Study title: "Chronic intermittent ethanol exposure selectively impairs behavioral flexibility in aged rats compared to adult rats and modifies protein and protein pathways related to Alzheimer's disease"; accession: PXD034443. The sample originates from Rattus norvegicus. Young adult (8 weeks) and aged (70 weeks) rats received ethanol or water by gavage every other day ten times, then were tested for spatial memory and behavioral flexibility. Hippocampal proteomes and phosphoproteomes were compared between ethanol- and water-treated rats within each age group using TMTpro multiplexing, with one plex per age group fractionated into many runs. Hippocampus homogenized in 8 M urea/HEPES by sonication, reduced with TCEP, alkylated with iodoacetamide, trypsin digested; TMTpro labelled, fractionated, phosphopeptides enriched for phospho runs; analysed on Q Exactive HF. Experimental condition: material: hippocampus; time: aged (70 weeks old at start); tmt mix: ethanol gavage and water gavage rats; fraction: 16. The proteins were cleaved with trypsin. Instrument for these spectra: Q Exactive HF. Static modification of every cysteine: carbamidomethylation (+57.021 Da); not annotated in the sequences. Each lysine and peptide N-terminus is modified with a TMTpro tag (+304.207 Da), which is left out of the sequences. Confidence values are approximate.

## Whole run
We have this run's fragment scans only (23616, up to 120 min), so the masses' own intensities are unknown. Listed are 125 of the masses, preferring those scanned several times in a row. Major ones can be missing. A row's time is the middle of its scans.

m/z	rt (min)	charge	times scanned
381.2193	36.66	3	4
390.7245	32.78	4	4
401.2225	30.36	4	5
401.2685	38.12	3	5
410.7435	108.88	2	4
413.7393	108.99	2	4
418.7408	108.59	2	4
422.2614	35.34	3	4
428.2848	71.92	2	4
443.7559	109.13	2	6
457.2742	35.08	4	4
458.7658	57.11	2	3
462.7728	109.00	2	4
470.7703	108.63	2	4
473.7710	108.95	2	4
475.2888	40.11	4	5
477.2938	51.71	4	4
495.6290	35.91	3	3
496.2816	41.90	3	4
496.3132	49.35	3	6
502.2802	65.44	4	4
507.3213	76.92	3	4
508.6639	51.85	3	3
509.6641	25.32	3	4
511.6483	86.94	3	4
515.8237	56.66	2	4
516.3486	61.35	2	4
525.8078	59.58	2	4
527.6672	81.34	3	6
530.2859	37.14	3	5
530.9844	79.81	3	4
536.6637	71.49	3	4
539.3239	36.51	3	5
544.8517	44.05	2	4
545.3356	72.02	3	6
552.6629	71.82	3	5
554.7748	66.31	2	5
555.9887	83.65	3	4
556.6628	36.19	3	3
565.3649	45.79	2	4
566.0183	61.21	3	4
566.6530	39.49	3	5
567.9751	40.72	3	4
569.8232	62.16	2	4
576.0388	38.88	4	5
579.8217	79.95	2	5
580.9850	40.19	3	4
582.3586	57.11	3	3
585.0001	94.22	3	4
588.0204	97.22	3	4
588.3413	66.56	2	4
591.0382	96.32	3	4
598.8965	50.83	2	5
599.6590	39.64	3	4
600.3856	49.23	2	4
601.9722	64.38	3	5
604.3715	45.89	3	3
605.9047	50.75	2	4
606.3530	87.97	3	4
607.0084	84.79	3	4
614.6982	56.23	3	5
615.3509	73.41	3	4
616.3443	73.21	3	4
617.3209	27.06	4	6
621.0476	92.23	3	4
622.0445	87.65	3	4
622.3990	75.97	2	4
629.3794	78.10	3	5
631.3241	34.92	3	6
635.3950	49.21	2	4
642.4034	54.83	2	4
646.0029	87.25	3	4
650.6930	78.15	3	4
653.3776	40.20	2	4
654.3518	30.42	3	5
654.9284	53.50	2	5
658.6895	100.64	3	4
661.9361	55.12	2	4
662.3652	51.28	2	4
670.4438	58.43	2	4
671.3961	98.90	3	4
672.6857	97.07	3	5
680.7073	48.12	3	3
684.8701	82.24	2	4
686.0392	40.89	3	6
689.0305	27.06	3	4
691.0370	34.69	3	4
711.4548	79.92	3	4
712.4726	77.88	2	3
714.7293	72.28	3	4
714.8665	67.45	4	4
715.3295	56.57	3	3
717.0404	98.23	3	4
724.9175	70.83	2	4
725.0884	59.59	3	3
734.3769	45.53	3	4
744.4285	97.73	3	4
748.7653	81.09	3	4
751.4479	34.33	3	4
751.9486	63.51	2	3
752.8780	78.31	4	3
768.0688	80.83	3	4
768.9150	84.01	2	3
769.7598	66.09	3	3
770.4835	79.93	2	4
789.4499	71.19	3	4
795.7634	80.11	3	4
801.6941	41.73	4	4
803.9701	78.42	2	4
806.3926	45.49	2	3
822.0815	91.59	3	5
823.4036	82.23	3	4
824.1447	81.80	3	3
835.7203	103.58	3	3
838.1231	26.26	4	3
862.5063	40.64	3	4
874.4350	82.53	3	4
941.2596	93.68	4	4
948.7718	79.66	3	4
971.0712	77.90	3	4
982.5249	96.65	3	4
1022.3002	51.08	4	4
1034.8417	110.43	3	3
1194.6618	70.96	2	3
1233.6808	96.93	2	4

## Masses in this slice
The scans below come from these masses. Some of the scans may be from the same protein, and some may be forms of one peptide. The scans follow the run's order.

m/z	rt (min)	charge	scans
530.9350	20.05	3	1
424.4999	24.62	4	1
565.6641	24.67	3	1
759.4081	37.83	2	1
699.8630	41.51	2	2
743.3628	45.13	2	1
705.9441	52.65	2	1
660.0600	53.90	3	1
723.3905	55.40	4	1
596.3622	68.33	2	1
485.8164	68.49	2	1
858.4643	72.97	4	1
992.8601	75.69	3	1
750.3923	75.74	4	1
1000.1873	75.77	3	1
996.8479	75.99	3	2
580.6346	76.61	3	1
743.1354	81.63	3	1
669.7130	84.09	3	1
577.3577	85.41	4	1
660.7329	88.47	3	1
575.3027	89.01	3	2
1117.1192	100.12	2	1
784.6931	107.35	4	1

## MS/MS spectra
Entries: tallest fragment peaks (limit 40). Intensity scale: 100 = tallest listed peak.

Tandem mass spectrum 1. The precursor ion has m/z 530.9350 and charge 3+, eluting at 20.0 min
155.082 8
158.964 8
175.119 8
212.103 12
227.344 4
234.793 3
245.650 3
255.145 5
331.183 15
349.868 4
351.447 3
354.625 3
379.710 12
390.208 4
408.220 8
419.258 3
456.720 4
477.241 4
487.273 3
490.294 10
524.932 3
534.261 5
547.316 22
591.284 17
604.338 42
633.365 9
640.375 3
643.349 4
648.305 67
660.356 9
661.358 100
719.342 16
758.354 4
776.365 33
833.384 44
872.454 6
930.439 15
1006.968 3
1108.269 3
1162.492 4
Top candidate: GGAGGGPGGAGGGSSQR
Probability correct: 99%
Source protein: Phosphofurin acidic cluster sorting protein 1 (Pacs1, O88588)
Assignments:
m/z 155.082: int GP
m/z 175.119: y1
m/z 212.103: int GGP
m/z 390.208: y3
m/z 419.258: b2
m/z 456.720: y11-H2O 2+
m/z 477.241: y4
m/z 490.294: b3
m/z 524.932: parent-H2O 3+
m/z 534.261: y5
m/z 547.316: b4
m/z 591.284: y6
m/z 604.338: b5
m/z 633.365: a6
m/z 643.349: b6-H2O
m/z 648.305: y7
m/z 661.358: b6
m/z 719.342: y8
m/z 758.354: y9-H2O
m/z 776.365: y9
m/z 833.384: y10
m/z 872.454: b9
m/z 930.439: y11

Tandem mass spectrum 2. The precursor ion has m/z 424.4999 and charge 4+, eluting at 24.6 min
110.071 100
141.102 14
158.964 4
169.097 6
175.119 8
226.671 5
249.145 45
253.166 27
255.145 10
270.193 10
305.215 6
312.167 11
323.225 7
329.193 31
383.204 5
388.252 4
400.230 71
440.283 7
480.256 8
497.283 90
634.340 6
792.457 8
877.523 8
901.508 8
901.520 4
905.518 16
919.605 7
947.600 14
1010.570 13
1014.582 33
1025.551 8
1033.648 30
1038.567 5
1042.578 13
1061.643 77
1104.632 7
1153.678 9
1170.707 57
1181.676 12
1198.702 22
Top candidate: LRPLYNHPAGPR
Probability correct: 99%
Source protein: Mitochondrial pyruvate carrier 2 (Mpc2, P38718)
Assignments:
m/z 110.071: immonium H
m/z 141.102: int PA-CO
m/z 169.097: int PA
m/z 175.119: y1
m/z 249.145: y5 2+
m/z 255.145: y2-NH3
m/z 305.215: cleaved tag
m/z 312.167: y3-NH3
m/z 329.193: y3
m/z 383.204: y4-NH3
m/z 400.230: y4
m/z 480.256: y5-NH3
m/z 497.283: y5
m/z 634.340: y6
m/z 919.605: a5
m/z 947.600: b5
m/z 1033.648: a6
m/z 1061.643: b6
m/z 1170.707: a7
m/z 1181.676: b7-NH3
m/z 1198.702: b7

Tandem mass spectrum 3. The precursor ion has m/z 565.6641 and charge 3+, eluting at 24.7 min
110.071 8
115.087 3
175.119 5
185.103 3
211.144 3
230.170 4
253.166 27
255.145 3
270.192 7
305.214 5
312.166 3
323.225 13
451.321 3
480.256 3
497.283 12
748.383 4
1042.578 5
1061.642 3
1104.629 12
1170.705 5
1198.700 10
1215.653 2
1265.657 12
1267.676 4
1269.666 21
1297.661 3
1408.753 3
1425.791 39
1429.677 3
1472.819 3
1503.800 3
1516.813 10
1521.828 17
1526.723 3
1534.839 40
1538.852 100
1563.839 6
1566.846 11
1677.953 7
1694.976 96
Same neutral mass as scan 2, in a different charge state and at about the same time. Shared peaks include scan 2's b6, b7, y1 and y5.
Top candidate: LRPLYNHPAGPR
Probability correct: 90%
Source protein: Mitochondrial pyruvate carrier 2 (Mpc2, P38718)
Assignments:
m/z 110.071: immonium H
m/z 175.119: y1
m/z 255.145: y2-NH3
m/z 305.214: cleaved tag
m/z 312.166: y3-NH3
m/z 480.256: y5-NH3
m/z 497.283: y5
m/z 748.383: y7
m/z 1061.642: b6
m/z 1170.705: a7
m/z 1198.700: b7
m/z 1694.976: parent

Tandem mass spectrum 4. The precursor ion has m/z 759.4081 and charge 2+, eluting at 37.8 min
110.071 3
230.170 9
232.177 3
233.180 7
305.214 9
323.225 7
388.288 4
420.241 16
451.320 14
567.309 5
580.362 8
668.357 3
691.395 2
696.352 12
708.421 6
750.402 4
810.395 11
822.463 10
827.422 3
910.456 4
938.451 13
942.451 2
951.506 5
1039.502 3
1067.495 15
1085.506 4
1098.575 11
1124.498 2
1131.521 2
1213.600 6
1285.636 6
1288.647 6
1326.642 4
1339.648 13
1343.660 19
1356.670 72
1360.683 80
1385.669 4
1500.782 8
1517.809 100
Top candidate: DFENQEK
Probability correct: 99%
Source protein: Phospholipid phosphatase related 5 (Plppr5, A0A8I6B5V9)
Assignments:
m/z 305.214: cleaved tag
m/z 420.241: b1
m/z 451.320: y1
m/z 567.309: b2
m/z 580.362: y2
m/z 668.357: a3
m/z 691.395: y3-NH3
m/z 696.352: b3
m/z 708.421: y3
m/z 750.402: parent-H2O 2+
m/z 810.395: b4
m/z 822.463: y4
m/z 910.456: a5
m/z 938.451: b5
m/z 951.506: y5
m/z 1039.502: a6
m/z 1067.495: b6
m/z 1098.575: y6
m/z 1517.809: parent

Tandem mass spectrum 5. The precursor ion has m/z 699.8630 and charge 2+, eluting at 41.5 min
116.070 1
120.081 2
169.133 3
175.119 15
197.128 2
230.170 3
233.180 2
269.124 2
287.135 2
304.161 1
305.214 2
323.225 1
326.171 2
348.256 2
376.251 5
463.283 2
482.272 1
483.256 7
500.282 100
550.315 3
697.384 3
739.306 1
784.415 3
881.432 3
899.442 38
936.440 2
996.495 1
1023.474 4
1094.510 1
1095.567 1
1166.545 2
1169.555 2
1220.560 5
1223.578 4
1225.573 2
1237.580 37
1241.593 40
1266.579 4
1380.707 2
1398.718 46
Top candidate: ASSFSDPVER
Probability correct: 99%
Source protein: Oxysterol-binding protein-related protein 1 (Osbpl1a, Q8K4M9)
Assignments:
m/z 120.081: immonium F
m/z 169.133: int PV-CO
m/z 175.119: y1
m/z 197.128: int PV
m/z 287.135: y2-NH3
m/z 304.161: y2
m/z 305.214: cleaved tag
m/z 326.171: int PVE
m/z 348.256: a1
m/z 376.251: b1
m/z 463.283: b2
m/z 482.272: y4-H2O
m/z 483.256: y4-NH3
m/z 500.282: y4
m/z 550.315: b3
m/z 697.384: b4
m/z 784.415: b5
m/z 881.432: b6-H2O
m/z 899.442: b6
m/z 936.440: y8
m/z 996.495: b7
m/z 1023.474: y9
m/z 1095.567: b8
m/z 1398.718: parent

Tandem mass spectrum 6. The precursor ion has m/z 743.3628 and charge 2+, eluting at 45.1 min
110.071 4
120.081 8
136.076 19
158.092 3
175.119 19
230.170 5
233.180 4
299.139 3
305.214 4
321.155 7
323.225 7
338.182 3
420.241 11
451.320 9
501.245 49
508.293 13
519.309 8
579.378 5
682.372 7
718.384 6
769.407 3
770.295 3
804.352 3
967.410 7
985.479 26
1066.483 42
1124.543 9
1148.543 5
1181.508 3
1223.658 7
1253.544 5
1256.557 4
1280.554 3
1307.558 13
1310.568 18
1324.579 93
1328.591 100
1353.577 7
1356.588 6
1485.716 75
Top candidate: DVYSTDYYR
Probability correct: 99%
Source protein: NT-3 growth factor receptor (Ntrk3, Q03351) (or a close relative)
Assignments:
m/z 136.076: immonium Y
m/z 158.092: y1-NH3
m/z 175.119: y1
m/z 305.214: cleaved tag
m/z 321.155: y2-NH3
m/z 338.182: y2
m/z 420.241: b1
m/z 501.245: y3
m/z 519.309: b2
m/z 682.372: b3
m/z 769.407: b4
m/z 804.352: y6
m/z 967.410: y7
m/z 985.479: b6
m/z 1066.483: y8
m/z 1148.543: b7
m/z 1485.716: parent

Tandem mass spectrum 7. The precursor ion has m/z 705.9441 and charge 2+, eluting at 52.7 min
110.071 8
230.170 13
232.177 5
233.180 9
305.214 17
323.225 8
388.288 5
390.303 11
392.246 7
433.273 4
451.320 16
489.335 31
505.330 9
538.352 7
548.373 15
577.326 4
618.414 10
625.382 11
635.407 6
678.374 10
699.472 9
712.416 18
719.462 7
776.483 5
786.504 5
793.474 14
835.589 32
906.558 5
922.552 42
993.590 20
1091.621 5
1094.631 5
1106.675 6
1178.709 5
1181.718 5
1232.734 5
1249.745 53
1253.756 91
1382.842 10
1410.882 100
Top candidate: SLITGPSK
Probability correct: 90%
Source protein: Nuclear receptor co-repressor 1 (Ncor1, A0ABK0M011)
Assignments:
m/z 305.214: cleaved tag
m/z 392.246: b1
m/z 451.320: y1
m/z 505.330: b2
m/z 538.352: y2
m/z 618.414: b3
m/z 635.407: y3
m/z 719.462: b4
m/z 776.483: b5
m/z 793.474: y5
m/z 906.558: y6
m/z 1410.882: parent

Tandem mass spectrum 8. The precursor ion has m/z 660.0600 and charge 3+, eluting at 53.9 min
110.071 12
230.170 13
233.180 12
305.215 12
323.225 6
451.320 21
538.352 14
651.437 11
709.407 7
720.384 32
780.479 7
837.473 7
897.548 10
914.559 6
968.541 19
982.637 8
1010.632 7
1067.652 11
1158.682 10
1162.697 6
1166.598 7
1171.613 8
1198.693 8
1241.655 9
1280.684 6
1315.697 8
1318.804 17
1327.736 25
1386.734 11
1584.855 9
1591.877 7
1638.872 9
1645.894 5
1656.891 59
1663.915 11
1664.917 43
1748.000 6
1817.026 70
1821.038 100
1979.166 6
Top candidate: KCIGMELSK
Probability correct: 99%
Source protein: Oxysterol-binding protein-related protein 1 (Osbpl1a, Q8K4M9)
Assignments:
m/z 305.215: cleaved tag
m/z 451.320: y1
m/z 538.352: y2
m/z 651.437: y3
m/z 780.479: y4
m/z 897.548: b2
m/z 968.541: y6
m/z 982.637: a3
m/z 1010.632: b3
m/z 1067.652: b4
m/z 1198.693: b5
m/z 1241.655: y8
m/z 1327.736: b6

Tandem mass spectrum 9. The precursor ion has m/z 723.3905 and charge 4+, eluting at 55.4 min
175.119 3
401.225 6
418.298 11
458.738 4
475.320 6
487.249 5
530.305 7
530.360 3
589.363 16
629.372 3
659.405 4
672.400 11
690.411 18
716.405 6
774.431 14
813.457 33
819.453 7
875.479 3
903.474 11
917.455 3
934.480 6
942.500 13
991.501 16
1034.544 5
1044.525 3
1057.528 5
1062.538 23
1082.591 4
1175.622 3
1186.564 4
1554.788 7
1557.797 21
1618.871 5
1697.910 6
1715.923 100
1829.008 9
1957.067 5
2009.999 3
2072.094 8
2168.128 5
Top candidate: IGNTEDGALPKEDEPSVGQVAR
Probability correct: 99%
Source protein: (E3-independent) E2 ubiquitin-conjugating enzyme (Ube2o, A0A8I6A0W6)
Assignments:
m/z 175.119: y1
m/z 418.298: b1
m/z 475.320: b2
m/z 530.305: y5
m/z 530.360: int PK
m/z 589.363: b3
m/z 629.372: y6
m/z 659.405: int PKE
m/z 672.400: b4-H2O
m/z 690.411: b4
m/z 716.405: y7
m/z 774.431: int PKED
m/z 813.457: y8
m/z 819.453: b5
m/z 903.474: int PKEDE
m/z 917.455: b6-NH3
m/z 934.480: b6
m/z 942.500: y9
m/z 991.501: b7
m/z 1034.544: a8
m/z 1044.525: b8-H2O
m/z 1057.528: y10
m/z 1062.538: b8
m/z 1175.622: b9
m/z 1186.564: y11
m/z 1618.871: y12
m/z 1697.910: y13-H2O
m/z 1715.923: y13
m/z 1829.008: y14
m/z 1957.067: y16
m/z 2072.094: y17

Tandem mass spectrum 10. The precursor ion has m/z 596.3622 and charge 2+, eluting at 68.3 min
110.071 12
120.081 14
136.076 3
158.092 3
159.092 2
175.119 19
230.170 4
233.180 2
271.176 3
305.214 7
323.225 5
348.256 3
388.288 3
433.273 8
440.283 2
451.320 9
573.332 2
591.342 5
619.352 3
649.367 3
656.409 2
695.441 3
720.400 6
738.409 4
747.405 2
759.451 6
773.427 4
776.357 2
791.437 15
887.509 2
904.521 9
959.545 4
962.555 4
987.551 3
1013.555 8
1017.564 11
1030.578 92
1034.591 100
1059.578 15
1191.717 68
Top candidate: QWTALIR
Probability correct: 99%
Source protein: HEAT repeat containing 5B (Heatr5b, A0ABK0LGW6)
Assignments:
m/z 158.092: y1-NH3
m/z 159.092: immonium W
m/z 175.119: y1
m/z 271.176: y2-NH3
m/z 305.214: cleaved tag
m/z 433.273: b1
m/z 619.352: b2
m/z 720.400: b3
m/z 759.451: y6
m/z 773.427: b4-H2O
m/z 791.437: b4
m/z 904.521: b5
m/z 1191.717: parent

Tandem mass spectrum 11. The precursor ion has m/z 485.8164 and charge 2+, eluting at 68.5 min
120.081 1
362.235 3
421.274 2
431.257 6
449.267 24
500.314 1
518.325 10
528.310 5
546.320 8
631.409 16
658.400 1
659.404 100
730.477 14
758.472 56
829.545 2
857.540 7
Top candidate: no peptide assigned

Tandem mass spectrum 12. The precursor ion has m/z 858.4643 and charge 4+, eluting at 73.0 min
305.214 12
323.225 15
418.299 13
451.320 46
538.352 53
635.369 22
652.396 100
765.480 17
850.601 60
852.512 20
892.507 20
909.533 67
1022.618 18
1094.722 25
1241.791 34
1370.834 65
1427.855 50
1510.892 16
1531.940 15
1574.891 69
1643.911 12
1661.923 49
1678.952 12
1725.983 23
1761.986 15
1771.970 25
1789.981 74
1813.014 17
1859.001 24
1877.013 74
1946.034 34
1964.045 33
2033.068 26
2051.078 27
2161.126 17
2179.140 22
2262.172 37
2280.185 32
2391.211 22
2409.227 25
Top candidate: LKPFFEGM[+15.9949]SQSSSQTEIGSLNSK
Probability correct: 99%
Source protein: Phosphofurin acidic cluster sorting protein 1 (Pacs1, O88588)
Assignments:
m/z 305.214: cleaved tag
m/z 418.299: b1
m/z 451.320: y1
m/z 538.352: y2
m/z 635.369: y3-NH3
m/z 652.396: y3
m/z 765.480: y4
m/z 850.601: b2
m/z 852.512: y5
m/z 892.507: y6-NH3
m/z 909.533: y6
m/z 1022.618: y7
m/z 1094.722: b4
m/z 1241.791: b5
m/z 1370.834: b6
m/z 1427.855: b7
m/z 1510.892: b8-CH4SO
m/z 1574.891: b8
m/z 1643.911: b9-H2O
m/z 1661.923: b9
m/z 1725.983: b10-CH4SO
m/z 1761.986: a10
m/z 1771.970: b10-H2O
m/z 1789.981: b10
m/z 1813.014: b11-CH4SO
m/z 1859.001: b11-H2O
m/z 1877.013: b11
m/z 1946.034: b12-H2O
m/z 1964.045: b12
m/z 2033.068: b13-H2O
m/z 2051.078: b13
m/z 2161.126: b14-H2O
m/z 2179.140: b14
m/z 2262.172: b15-H2O
m/z 2280.185: b15
m/z 2391.211: b16-H2O
m/z 2409.227: b16

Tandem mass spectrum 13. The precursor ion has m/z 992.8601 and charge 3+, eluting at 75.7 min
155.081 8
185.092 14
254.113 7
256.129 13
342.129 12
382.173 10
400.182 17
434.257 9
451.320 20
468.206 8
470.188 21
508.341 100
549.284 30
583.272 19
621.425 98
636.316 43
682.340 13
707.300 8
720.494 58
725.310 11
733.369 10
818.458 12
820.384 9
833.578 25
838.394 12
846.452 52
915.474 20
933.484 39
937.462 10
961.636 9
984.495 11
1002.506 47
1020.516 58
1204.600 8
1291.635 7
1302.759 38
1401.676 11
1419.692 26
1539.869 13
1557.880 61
Top candidate: EDSPLSSPSSQPGTPDEQLVLGK
Probability correct: 99%
Source protein: Ermin (Ermn, Q5RJL0)
Assignments:
m/z 155.081: int PG
m/z 185.092: int SP
m/z 256.129: int PGT
m/z 342.129: int PDE
m/z 400.182: int PSSQ
m/z 434.257: b1
m/z 451.320: y1
m/z 468.206: int PGTPD
m/z 470.188: int PDEQ
m/z 508.341: y2
m/z 549.284: b2
m/z 583.272: int PDEQL
m/z 621.425: y3
m/z 636.316: b3
m/z 682.340: int PDEQLV
m/z 720.494: y4
m/z 733.369: b4
m/z 818.458: a5
m/z 833.578: y5
m/z 846.452: b5
m/z 915.474: b6-H2O
m/z 933.484: b6
m/z 961.636: y6
m/z 1002.506: b7-H2O
m/z 1020.516: b7
m/z 1204.600: b9
m/z 1291.635: b10
m/z 1302.759: y9
m/z 1401.676: b11-H2O
m/z 1419.692: b11
m/z 1539.869: y12-H2O
m/z 1557.880: y12

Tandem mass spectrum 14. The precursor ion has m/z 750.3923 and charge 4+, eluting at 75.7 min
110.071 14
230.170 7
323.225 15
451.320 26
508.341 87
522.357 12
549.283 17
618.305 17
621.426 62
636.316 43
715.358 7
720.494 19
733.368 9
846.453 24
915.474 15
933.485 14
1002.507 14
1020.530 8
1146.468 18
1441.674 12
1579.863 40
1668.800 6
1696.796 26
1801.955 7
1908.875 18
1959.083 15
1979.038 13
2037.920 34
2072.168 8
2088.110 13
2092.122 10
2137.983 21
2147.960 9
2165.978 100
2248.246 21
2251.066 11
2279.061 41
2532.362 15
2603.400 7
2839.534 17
Relative to scan 13, the neutral mass is about 21.98 Da heavier. Recurring here: scan 13's b3, b4, b5, b6, y1, y2, y3 and y4. Shifted by that mass: that scan's y12 to 1579.863.
Top candidate: EDSPLSSPSSQPGTPDEQLVLGK and a sodium ion in place of a proton (+21.982 Da), position not fixed by the fragments
Probability correct: 90%
Source protein: Ermin (Ermn, Q5RJL0)
Assignments:
m/z 451.320: y1
m/z 508.341: y2
m/z 549.283: b2
m/z 618.305: b3-H2O
m/z 621.426: y3
m/z 636.316: b3
m/z 715.358: b4-H2O
m/z 720.494: y4
m/z 733.368: b4
m/z 846.453: b5
m/z 915.474: b6-H2O
m/z 933.485: b6
m/z 1002.507: b7-H2O
m/z 1579.863: y12
m/z 1908.875: b16
m/z 1979.038: y16
m/z 2037.920: b17
m/z 2137.983: a18
m/z 2147.960: b18-H2O
m/z 2165.978: b18
m/z 2251.066: a19
m/z 2279.061: b19

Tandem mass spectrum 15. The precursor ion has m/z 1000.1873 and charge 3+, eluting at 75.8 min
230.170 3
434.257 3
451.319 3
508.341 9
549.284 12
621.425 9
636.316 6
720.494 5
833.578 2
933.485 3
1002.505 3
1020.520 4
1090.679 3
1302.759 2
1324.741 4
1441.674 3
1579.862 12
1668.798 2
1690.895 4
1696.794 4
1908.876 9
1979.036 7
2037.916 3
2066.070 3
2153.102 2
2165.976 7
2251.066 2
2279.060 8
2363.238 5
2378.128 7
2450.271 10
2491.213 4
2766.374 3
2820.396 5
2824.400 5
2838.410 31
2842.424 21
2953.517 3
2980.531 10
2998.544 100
Same neutral mass as scan 14, in a different charge state and at about the same time. Shared peaks include that scan's b18, b19, y1, y2, y3, y4, y12 and y16.
Top candidate: EDSPLSSPSSQPGTPDEQLVLGK plus a sodium ion in place of a proton (+21.982 Da), site not determined
Probability correct: 90%
Source protein: Ermin (Ermn, Q5RJL0)
Assignments:
m/z 434.257: b1
m/z 451.319: y1
m/z 508.341: y2
m/z 549.284: b2
m/z 621.425: y3
m/z 636.316: b3
m/z 720.494: y4
m/z 833.578: y5
m/z 933.485: b6
m/z 1002.505: b7-H2O
m/z 1020.520: b7
m/z 1090.679: y7
m/z 1324.741: y9
m/z 1579.862: y12
m/z 1690.895: y13-NH3
m/z 1908.876: b16
m/z 1979.036: y16
m/z 2037.916: b17
m/z 2066.070: y17
m/z 2153.102: y18
m/z 2165.976: b18
m/z 2251.066: a19
m/z 2279.060: b19
m/z 2363.238: y20
m/z 2378.128: b20
m/z 2450.271: y21
m/z 2491.213: b21
m/z 2998.544: parent

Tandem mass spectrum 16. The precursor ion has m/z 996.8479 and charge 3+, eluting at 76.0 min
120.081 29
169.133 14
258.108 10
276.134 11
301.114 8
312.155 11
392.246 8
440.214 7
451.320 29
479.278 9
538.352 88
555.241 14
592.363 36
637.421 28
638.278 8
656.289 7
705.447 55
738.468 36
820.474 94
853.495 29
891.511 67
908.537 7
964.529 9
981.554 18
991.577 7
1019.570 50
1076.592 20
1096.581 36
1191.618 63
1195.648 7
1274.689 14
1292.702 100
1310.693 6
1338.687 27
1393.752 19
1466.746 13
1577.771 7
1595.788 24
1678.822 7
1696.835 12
Top candidate: SSLLDAQGDFQETPVDQDTVSK
Probability correct: 99%
Source protein: SANT and BTB domain regulator of class switch recombination (Sanbr, A1A5R8)
Assignments:
m/z 120.081: immonium F
m/z 258.108: int QE
m/z 276.134: int FQ
m/z 301.114: int QGD
m/z 312.155: int PVD
m/z 392.246: b1
m/z 440.214: int PVDQ
m/z 451.320: y1
m/z 479.278: b2
m/z 538.352: y2
m/z 555.241: int PVDQD
m/z 592.363: b3
m/z 637.421: y3
m/z 656.289: int PVDQDT
m/z 705.447: b4
m/z 738.468: y4
m/z 820.474: b5
m/z 853.495: y5
m/z 891.511: b6
m/z 964.529: y6-NH3
m/z 981.554: y6
m/z 991.577: a7
m/z 1019.570: b7
m/z 1076.592: b8
m/z 1096.581: y7
m/z 1191.618: b9
m/z 1195.648: y8
m/z 1274.689: y9-H2O
m/z 1292.702: y9
m/z 1310.693: a10
m/z 1338.687: b10
m/z 1393.752: y10
m/z 1466.746: b11
m/z 1577.771: b12-H2O
m/z 1595.788: b12
m/z 1678.822: b13-H2O
m/z 1696.835: b13

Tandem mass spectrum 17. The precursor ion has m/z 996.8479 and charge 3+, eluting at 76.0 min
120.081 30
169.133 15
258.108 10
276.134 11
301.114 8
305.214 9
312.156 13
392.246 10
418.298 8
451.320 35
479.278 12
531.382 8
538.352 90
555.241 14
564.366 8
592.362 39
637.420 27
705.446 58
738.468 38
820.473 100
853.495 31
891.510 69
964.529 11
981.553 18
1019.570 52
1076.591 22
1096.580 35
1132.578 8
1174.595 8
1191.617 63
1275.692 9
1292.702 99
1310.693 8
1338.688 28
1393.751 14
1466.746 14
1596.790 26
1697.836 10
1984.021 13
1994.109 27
The same precursor as scan 16 and at about the same time. Recurring here: that scan's y2, y3, y4, y5, y6, y7, y9 and y10.
Top candidate: SSLLDAQGDFQETPVDQDTVSK
Probability correct: 99%
Source protein: SANT and BTB domain regulator of class switch recombination (Sanbr, A1A5R8)
Assignments:
m/z 120.081: immonium F
m/z 258.108: int QE
m/z 276.134: int FQ
m/z 301.114: int QGD
m/z 305.214: cleaved tag
m/z 312.156: int PVD
m/z 392.246: b1
m/z 451.320: y1
m/z 479.278: b2
m/z 538.352: y2
m/z 555.241: int PVDQD
m/z 564.366: a3
m/z 592.362: b3
m/z 637.420: y3
m/z 705.446: b4
m/z 738.468: y4
m/z 820.473: b5
m/z 853.495: y5
m/z 891.510: b6
m/z 964.529: y6-NH3
m/z 981.553: y6
m/z 1019.570: b7
m/z 1076.591: b8
m/z 1096.580: y7
m/z 1174.595: b9-NH3
m/z 1191.617: b9
m/z 1292.702: y9
m/z 1310.693: a10
m/z 1338.688: b10
m/z 1393.751: y10
m/z 1466.746: b11

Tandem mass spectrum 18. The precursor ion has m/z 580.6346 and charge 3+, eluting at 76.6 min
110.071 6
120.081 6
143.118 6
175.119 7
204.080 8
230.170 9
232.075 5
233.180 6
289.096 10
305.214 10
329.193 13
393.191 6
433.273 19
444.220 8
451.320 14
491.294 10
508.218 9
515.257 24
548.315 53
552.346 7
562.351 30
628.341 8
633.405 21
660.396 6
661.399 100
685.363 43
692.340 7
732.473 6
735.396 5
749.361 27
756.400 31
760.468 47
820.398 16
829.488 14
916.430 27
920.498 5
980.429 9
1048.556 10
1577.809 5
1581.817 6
Top candidate: WGLVCAGLADM[+15.9949]AR
Probability correct: 99%
Source protein: Mitochondrial pyruvate carrier 2 (Mpc2, P38718)
Assignments:
m/z 175.119: y1
m/z 204.080: int CA-CO
m/z 232.075: int CA
m/z 289.096: int CAG
m/z 305.214: cleaved tag
m/z 329.193: y3-CH4SO
m/z 393.191: y3
m/z 444.220: y4-CH4SO
m/z 491.294: b1
m/z 508.218: y4
m/z 515.257: y5-CH4SO
m/z 548.315: b2
m/z 628.341: y6-CH4SO
m/z 633.405: a3
m/z 661.399: b3
m/z 685.363: y7-CH4SO
m/z 692.340: y6
m/z 732.473: a4
m/z 749.361: y7
m/z 756.400: y8-CH4SO
m/z 760.468: b4
m/z 820.398: y8
m/z 916.430: y9-CH4SO
m/z 920.498: b5
m/z 980.429: y9
m/z 1048.556: b7

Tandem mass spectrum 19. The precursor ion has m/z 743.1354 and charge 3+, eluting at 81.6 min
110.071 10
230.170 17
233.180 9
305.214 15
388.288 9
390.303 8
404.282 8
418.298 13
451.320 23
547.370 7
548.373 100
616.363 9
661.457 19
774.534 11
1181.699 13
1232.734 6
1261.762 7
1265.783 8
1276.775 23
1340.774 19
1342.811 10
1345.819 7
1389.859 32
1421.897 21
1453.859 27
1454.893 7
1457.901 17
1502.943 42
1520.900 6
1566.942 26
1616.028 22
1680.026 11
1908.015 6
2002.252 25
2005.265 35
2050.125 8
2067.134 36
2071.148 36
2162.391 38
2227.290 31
Top candidate: LM[+15.9949]DKVELLLPK
Probability correct: 99%
Source protein: Mitochondrial pyruvate carrier 2 (Mpc2, P38718)
Assignments:
m/z 305.214: cleaved tag
m/z 390.303: a1
m/z 418.298: b1
m/z 451.320: y1
m/z 548.373: y2
m/z 616.363: b3-CH4SO
m/z 661.457: y3
m/z 774.534: y4
m/z 1276.775: b6-CH4SO
m/z 1340.774: b6
m/z 1389.859: b7-CH4SO
m/z 1453.859: b7
m/z 1502.943: b8-CH4SO
m/z 1566.942: b8
m/z 1616.028: b9-CH4SO
m/z 1680.026: b9

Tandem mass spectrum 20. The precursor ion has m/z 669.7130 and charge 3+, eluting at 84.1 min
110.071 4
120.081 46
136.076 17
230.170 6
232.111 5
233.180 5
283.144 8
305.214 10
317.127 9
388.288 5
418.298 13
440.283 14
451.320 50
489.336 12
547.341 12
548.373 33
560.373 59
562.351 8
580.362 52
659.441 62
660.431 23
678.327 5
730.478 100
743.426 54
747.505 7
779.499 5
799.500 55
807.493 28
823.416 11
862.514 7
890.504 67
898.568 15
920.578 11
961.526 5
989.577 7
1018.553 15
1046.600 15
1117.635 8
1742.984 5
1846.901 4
Top candidate: LAAVACVGAFYEK
Probability correct: 99%
Source protein: HEAT repeat containing 5B (Heatr5b, A0ABK0LGW6)
Assignments:
m/z 120.081: immonium F
m/z 136.076: immonium Y
m/z 305.214: cleaved tag
m/z 317.127: int CVG
m/z 418.298: b1
m/z 451.320: y1
m/z 489.336: b2
m/z 560.373: b3
m/z 562.351: y2-H2O
m/z 580.362: y2
m/z 659.441: b4
m/z 730.478: b5
m/z 743.426: y3
m/z 862.514: a6
m/z 890.504: b6
m/z 961.526: y5
m/z 989.577: b7
m/z 1018.553: y6
m/z 1046.600: b8
m/z 1117.635: b9

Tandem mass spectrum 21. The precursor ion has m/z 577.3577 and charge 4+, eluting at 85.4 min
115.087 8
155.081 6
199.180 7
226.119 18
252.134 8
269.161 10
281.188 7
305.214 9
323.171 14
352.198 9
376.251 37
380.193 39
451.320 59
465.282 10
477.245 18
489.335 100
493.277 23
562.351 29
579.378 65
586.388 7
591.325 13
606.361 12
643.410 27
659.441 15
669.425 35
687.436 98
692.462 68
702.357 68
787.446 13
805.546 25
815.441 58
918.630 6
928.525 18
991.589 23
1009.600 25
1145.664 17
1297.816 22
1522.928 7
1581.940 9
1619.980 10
Top candidate: ALPTPPGAPGPQIILQK
Probability correct: 99%
Source protein: WAS/WASL-interacting protein family member 3 (Wipf3, Q9Z0G8)
Assignments:
m/z 155.081: int PG
m/z 226.119: int PQ
m/z 252.134: int PPG
m/z 305.214: cleaved tag
m/z 323.171: int PPGA
m/z 376.251: b1
m/z 380.193: int PGPQ
m/z 451.320: y1
m/z 477.245: int PPGAPG
m/z 489.335: b2
m/z 493.277: int PGPQI
m/z 562.351: y2-NH3
m/z 579.378: y2
m/z 586.388: b3
m/z 606.361: int PGPQII
m/z 659.441: a4
m/z 669.425: b4-H2O
m/z 687.436: b4
m/z 692.462: y3
m/z 805.546: y4
m/z 918.630: y5
m/z 991.589: b8-H2O
m/z 1009.600: b8
m/z 1145.664: b10-H2O
m/z 1297.816: y9
m/z 1522.928: y12
m/z 1619.980: y13

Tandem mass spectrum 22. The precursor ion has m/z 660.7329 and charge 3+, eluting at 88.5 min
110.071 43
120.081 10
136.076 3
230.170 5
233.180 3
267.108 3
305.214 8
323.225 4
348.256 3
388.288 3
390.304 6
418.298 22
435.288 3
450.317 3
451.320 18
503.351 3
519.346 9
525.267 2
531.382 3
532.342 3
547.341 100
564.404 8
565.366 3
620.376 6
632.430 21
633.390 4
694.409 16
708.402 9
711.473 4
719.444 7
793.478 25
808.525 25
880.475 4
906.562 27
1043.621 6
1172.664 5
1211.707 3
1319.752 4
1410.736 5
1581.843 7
Top candidate: LFEVLHEPFLK
Probability correct: 99%
Source protein: ERCC excision repair 1, endonuclease non-catalytic subunit (Ercc1, D3ZAQ9)
Assignments:
m/z 110.071: immonium H
m/z 120.081: immonium F
m/z 267.108: int HE
m/z 305.214: cleaved tag
m/z 390.304: a1
m/z 418.298: b1
m/z 451.320: y1
m/z 564.404: y2
m/z 565.366: b2
m/z 694.409: b3
m/z 711.473: y3
m/z 793.478: b4
m/z 808.525: y4
m/z 906.562: b5
m/z 1043.621: b6
m/z 1172.664: b7

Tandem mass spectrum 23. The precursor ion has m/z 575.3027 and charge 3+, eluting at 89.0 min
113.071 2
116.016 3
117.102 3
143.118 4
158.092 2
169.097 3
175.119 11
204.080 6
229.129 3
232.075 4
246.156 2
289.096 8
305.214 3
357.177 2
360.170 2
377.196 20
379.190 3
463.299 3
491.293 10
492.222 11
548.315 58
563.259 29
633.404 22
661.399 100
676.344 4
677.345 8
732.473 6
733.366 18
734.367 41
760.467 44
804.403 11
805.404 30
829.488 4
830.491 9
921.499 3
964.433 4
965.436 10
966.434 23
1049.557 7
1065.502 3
Relative to scan 18, this peptide measures about 16.00 Da lighter. The peaks in common include that scan's b1, b2, b3, b4 and y1. Shifted by that mass: that scan's y3 to 377.196, y4 to 492.222, y6 to 676.344, y7 to 733.366, y8 to 804.403.
Top candidate: WGLVCAGLADMAR
Probability correct: 99%
Source protein: Mitochondrial pyruvate carrier 2 (Mpc2, P38718)
Assignments:
m/z 158.092: y1-NH3
m/z 175.119: y1
m/z 204.080: int CA-CO
m/z 229.129: y2-NH3
m/z 232.075: int CA
m/z 246.156: y2
m/z 289.096: int CAG
m/z 305.214: cleaved tag
m/z 357.177: int GLAD
m/z 360.170: y3-NH3
m/z 377.196: y3
m/z 463.299: a1
m/z 491.293: b1
m/z 492.222: y4
m/z 548.315: b2
m/z 563.259: y5
m/z 633.404: a3
m/z 661.399: b3
m/z 676.344: y6
m/z 732.473: a4
m/z 733.366: y7
m/z 760.467: b4
m/z 804.403: y8
m/z 964.433: y9

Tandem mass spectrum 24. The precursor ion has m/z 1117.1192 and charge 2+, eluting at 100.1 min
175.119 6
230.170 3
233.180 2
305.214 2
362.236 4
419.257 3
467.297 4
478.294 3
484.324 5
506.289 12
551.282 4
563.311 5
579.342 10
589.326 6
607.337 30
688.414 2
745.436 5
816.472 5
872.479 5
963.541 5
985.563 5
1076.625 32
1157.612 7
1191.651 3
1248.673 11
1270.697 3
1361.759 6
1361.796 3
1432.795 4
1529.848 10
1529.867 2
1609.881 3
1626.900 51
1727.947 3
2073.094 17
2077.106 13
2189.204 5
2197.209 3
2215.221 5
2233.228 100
Top candidate: GGSTPPALGDLFAGGFPVLR
Probability correct: 99%
Source protein: WAS/WASL-interacting protein family member 3 (Wipf3, Q9Z0G8)
Assignments:
m/z 175.119: y1
m/z 305.214: cleaved tag
m/z 362.236: b1
m/z 419.257: b2
m/z 467.297: y4-NH3
m/z 478.294: a3
m/z 484.324: y4
m/z 506.289: b3
m/z 551.282: int PPALGD
m/z 579.342: a4
m/z 589.326: b4-H2O
m/z 607.337: b4
m/z 688.414: y6
m/z 745.436: y7
m/z 816.472: y8
m/z 872.479: b7
m/z 963.541: y9
m/z 985.563: b8
m/z 1076.625: y10
m/z 1157.612: b10
m/z 1191.651: y11
m/z 1248.673: y12
m/z 1270.697: b11
m/z 1361.759: y13
m/z 1432.795: y14
m/z 1529.848: y15
m/z 1609.881: y16-NH3
m/z 1626.900: y16
m/z 1727.947: y17
m/z 2233.228: parent

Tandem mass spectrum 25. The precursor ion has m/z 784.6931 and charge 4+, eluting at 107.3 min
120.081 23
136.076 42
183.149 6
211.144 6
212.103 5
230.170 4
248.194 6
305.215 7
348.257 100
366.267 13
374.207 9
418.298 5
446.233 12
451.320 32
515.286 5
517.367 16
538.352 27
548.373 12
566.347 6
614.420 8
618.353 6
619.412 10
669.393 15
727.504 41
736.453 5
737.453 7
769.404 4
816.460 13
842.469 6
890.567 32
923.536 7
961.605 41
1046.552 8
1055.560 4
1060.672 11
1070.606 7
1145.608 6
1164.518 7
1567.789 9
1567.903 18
Top candidate: LVPLYAVVSEEPIYIVTEFMSK
Probability correct: 99%
Source protein: Tyrosine-protein kinase Yes (Yes1, F1LM93)
Assignments:
m/z 120.081: immonium F
m/z 136.076: immonium Y
m/z 183.149: int PL-CO
m/z 211.144: int PL
m/z 305.215: cleaved tag
m/z 374.207: int PLY
m/z 418.298: b1
m/z 451.320: y1
m/z 517.367: b2
m/z 538.352: y2
m/z 614.420: b3
m/z 669.393: y3
m/z 727.504: b4
m/z 816.460: y4
m/z 890.567: b5
m/z 961.605: b6
m/z 1046.552: y6
m/z 1060.672: b7

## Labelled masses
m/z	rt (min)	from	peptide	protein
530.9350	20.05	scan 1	GGAGGGPGGAGGGSSQR	Pacs1
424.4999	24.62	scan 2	LRPLYNHPAGPR	Mpc2
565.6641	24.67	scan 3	LRPLYNHPAGPR	Mpc2
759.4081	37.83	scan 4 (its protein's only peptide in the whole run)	DFENQEK	Plppr5 (rests on one peptide)
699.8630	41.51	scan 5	ASSFSDPVER	Osbpl1a
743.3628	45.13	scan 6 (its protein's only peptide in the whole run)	DVYSTDYYR	Ntrk3 (or a close relative) (rests on one peptide)
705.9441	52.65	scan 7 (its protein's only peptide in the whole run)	SLITGPSK	Ncor1 (rests on one peptide)
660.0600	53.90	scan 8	KCIGMELSK	Osbpl1a
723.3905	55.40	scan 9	IGNTEDGALPKEDEPSVGQVAR	Ube2o
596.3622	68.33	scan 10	QWTALIR	Heatr5b
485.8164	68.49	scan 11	not assigned	-
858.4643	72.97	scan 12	LKPFFEGM[+15.9949]SQSSSQTEIGSLNSK	Pacs1
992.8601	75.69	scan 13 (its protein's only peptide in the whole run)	EDSPLSSPSSQPGTPDEQLVLGK	Ermn (rests on one peptide)
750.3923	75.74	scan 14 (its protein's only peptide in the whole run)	EDSPLSSPSSQPGTPDEQLVLGK and a sodium ion in place of a proton (+21.982 Da), position not fixed by the fragments	Ermn (rests on one peptide)
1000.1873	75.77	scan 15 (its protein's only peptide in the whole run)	EDSPLSSPSSQPGTPDEQLVLGK, carrying a sodium ion in place of a proton (+21.982 Da) at an undetermined site	Ermn (rests on one peptide)
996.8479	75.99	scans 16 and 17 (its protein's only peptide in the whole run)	SSLLDAQGDFQETPVDQDTVSK	Sanbr (rests on one peptide)
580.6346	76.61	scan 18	WGLVCAGLADM[+15.9949]AR	Mpc2
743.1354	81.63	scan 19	LM[+15.9949]DKVELLLPK	Mpc2
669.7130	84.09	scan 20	LAAVACVGAFYEK	Heatr5b
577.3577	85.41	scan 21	ALPTPPGAPGPQIILQK	Wipf3
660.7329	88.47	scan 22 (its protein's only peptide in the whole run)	LFEVLHEPFLK	Ercc1 (rests on one peptide)
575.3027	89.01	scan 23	WGLVCAGLADMAR	Mpc2
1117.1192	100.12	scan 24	GGSTPPALGDLFAGGFPVLR	Wipf3
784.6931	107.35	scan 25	LVPLYAVVSEEPIYIVTEFMSK	Yes1

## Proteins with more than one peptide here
- Scans 1 and 12: 2 peptides of Phosphofurin acidic cluster sorting protein 1 (Pacs1, O88588). These scans cover residues 5-21 and 397-419 of its 961 residues.
- Scans 2, 3, 18, 19 and 23: 3 peptides of Mitochondrial pyruvate carrier 2 (Mpc2, P38718). These scans cover residues 16-26, 28-39 and 50-62 of its 127 residues.
- Scans 5 and 8: 2 peptides of Oxysterol-binding protein-related protein 1 (Osbpl1a, Q8K4M9). These scans cover residues 555-563 and 593-602 of its 950 residues.
- Scans 10 and 20: 2 peptides of HEAT repeat containing 5B (Heatr5b, A0ABK0LGW6). These scans cover residues 121-133 and 1837-1843 of its 2078 residues.
- Scans 21 and 24: 2 peptides of WAS/WASL-interacting protein family member 3 (Wipf3, Q9Z0G8). These scans cover residues 92-111 and 356-372 of its 485 residues.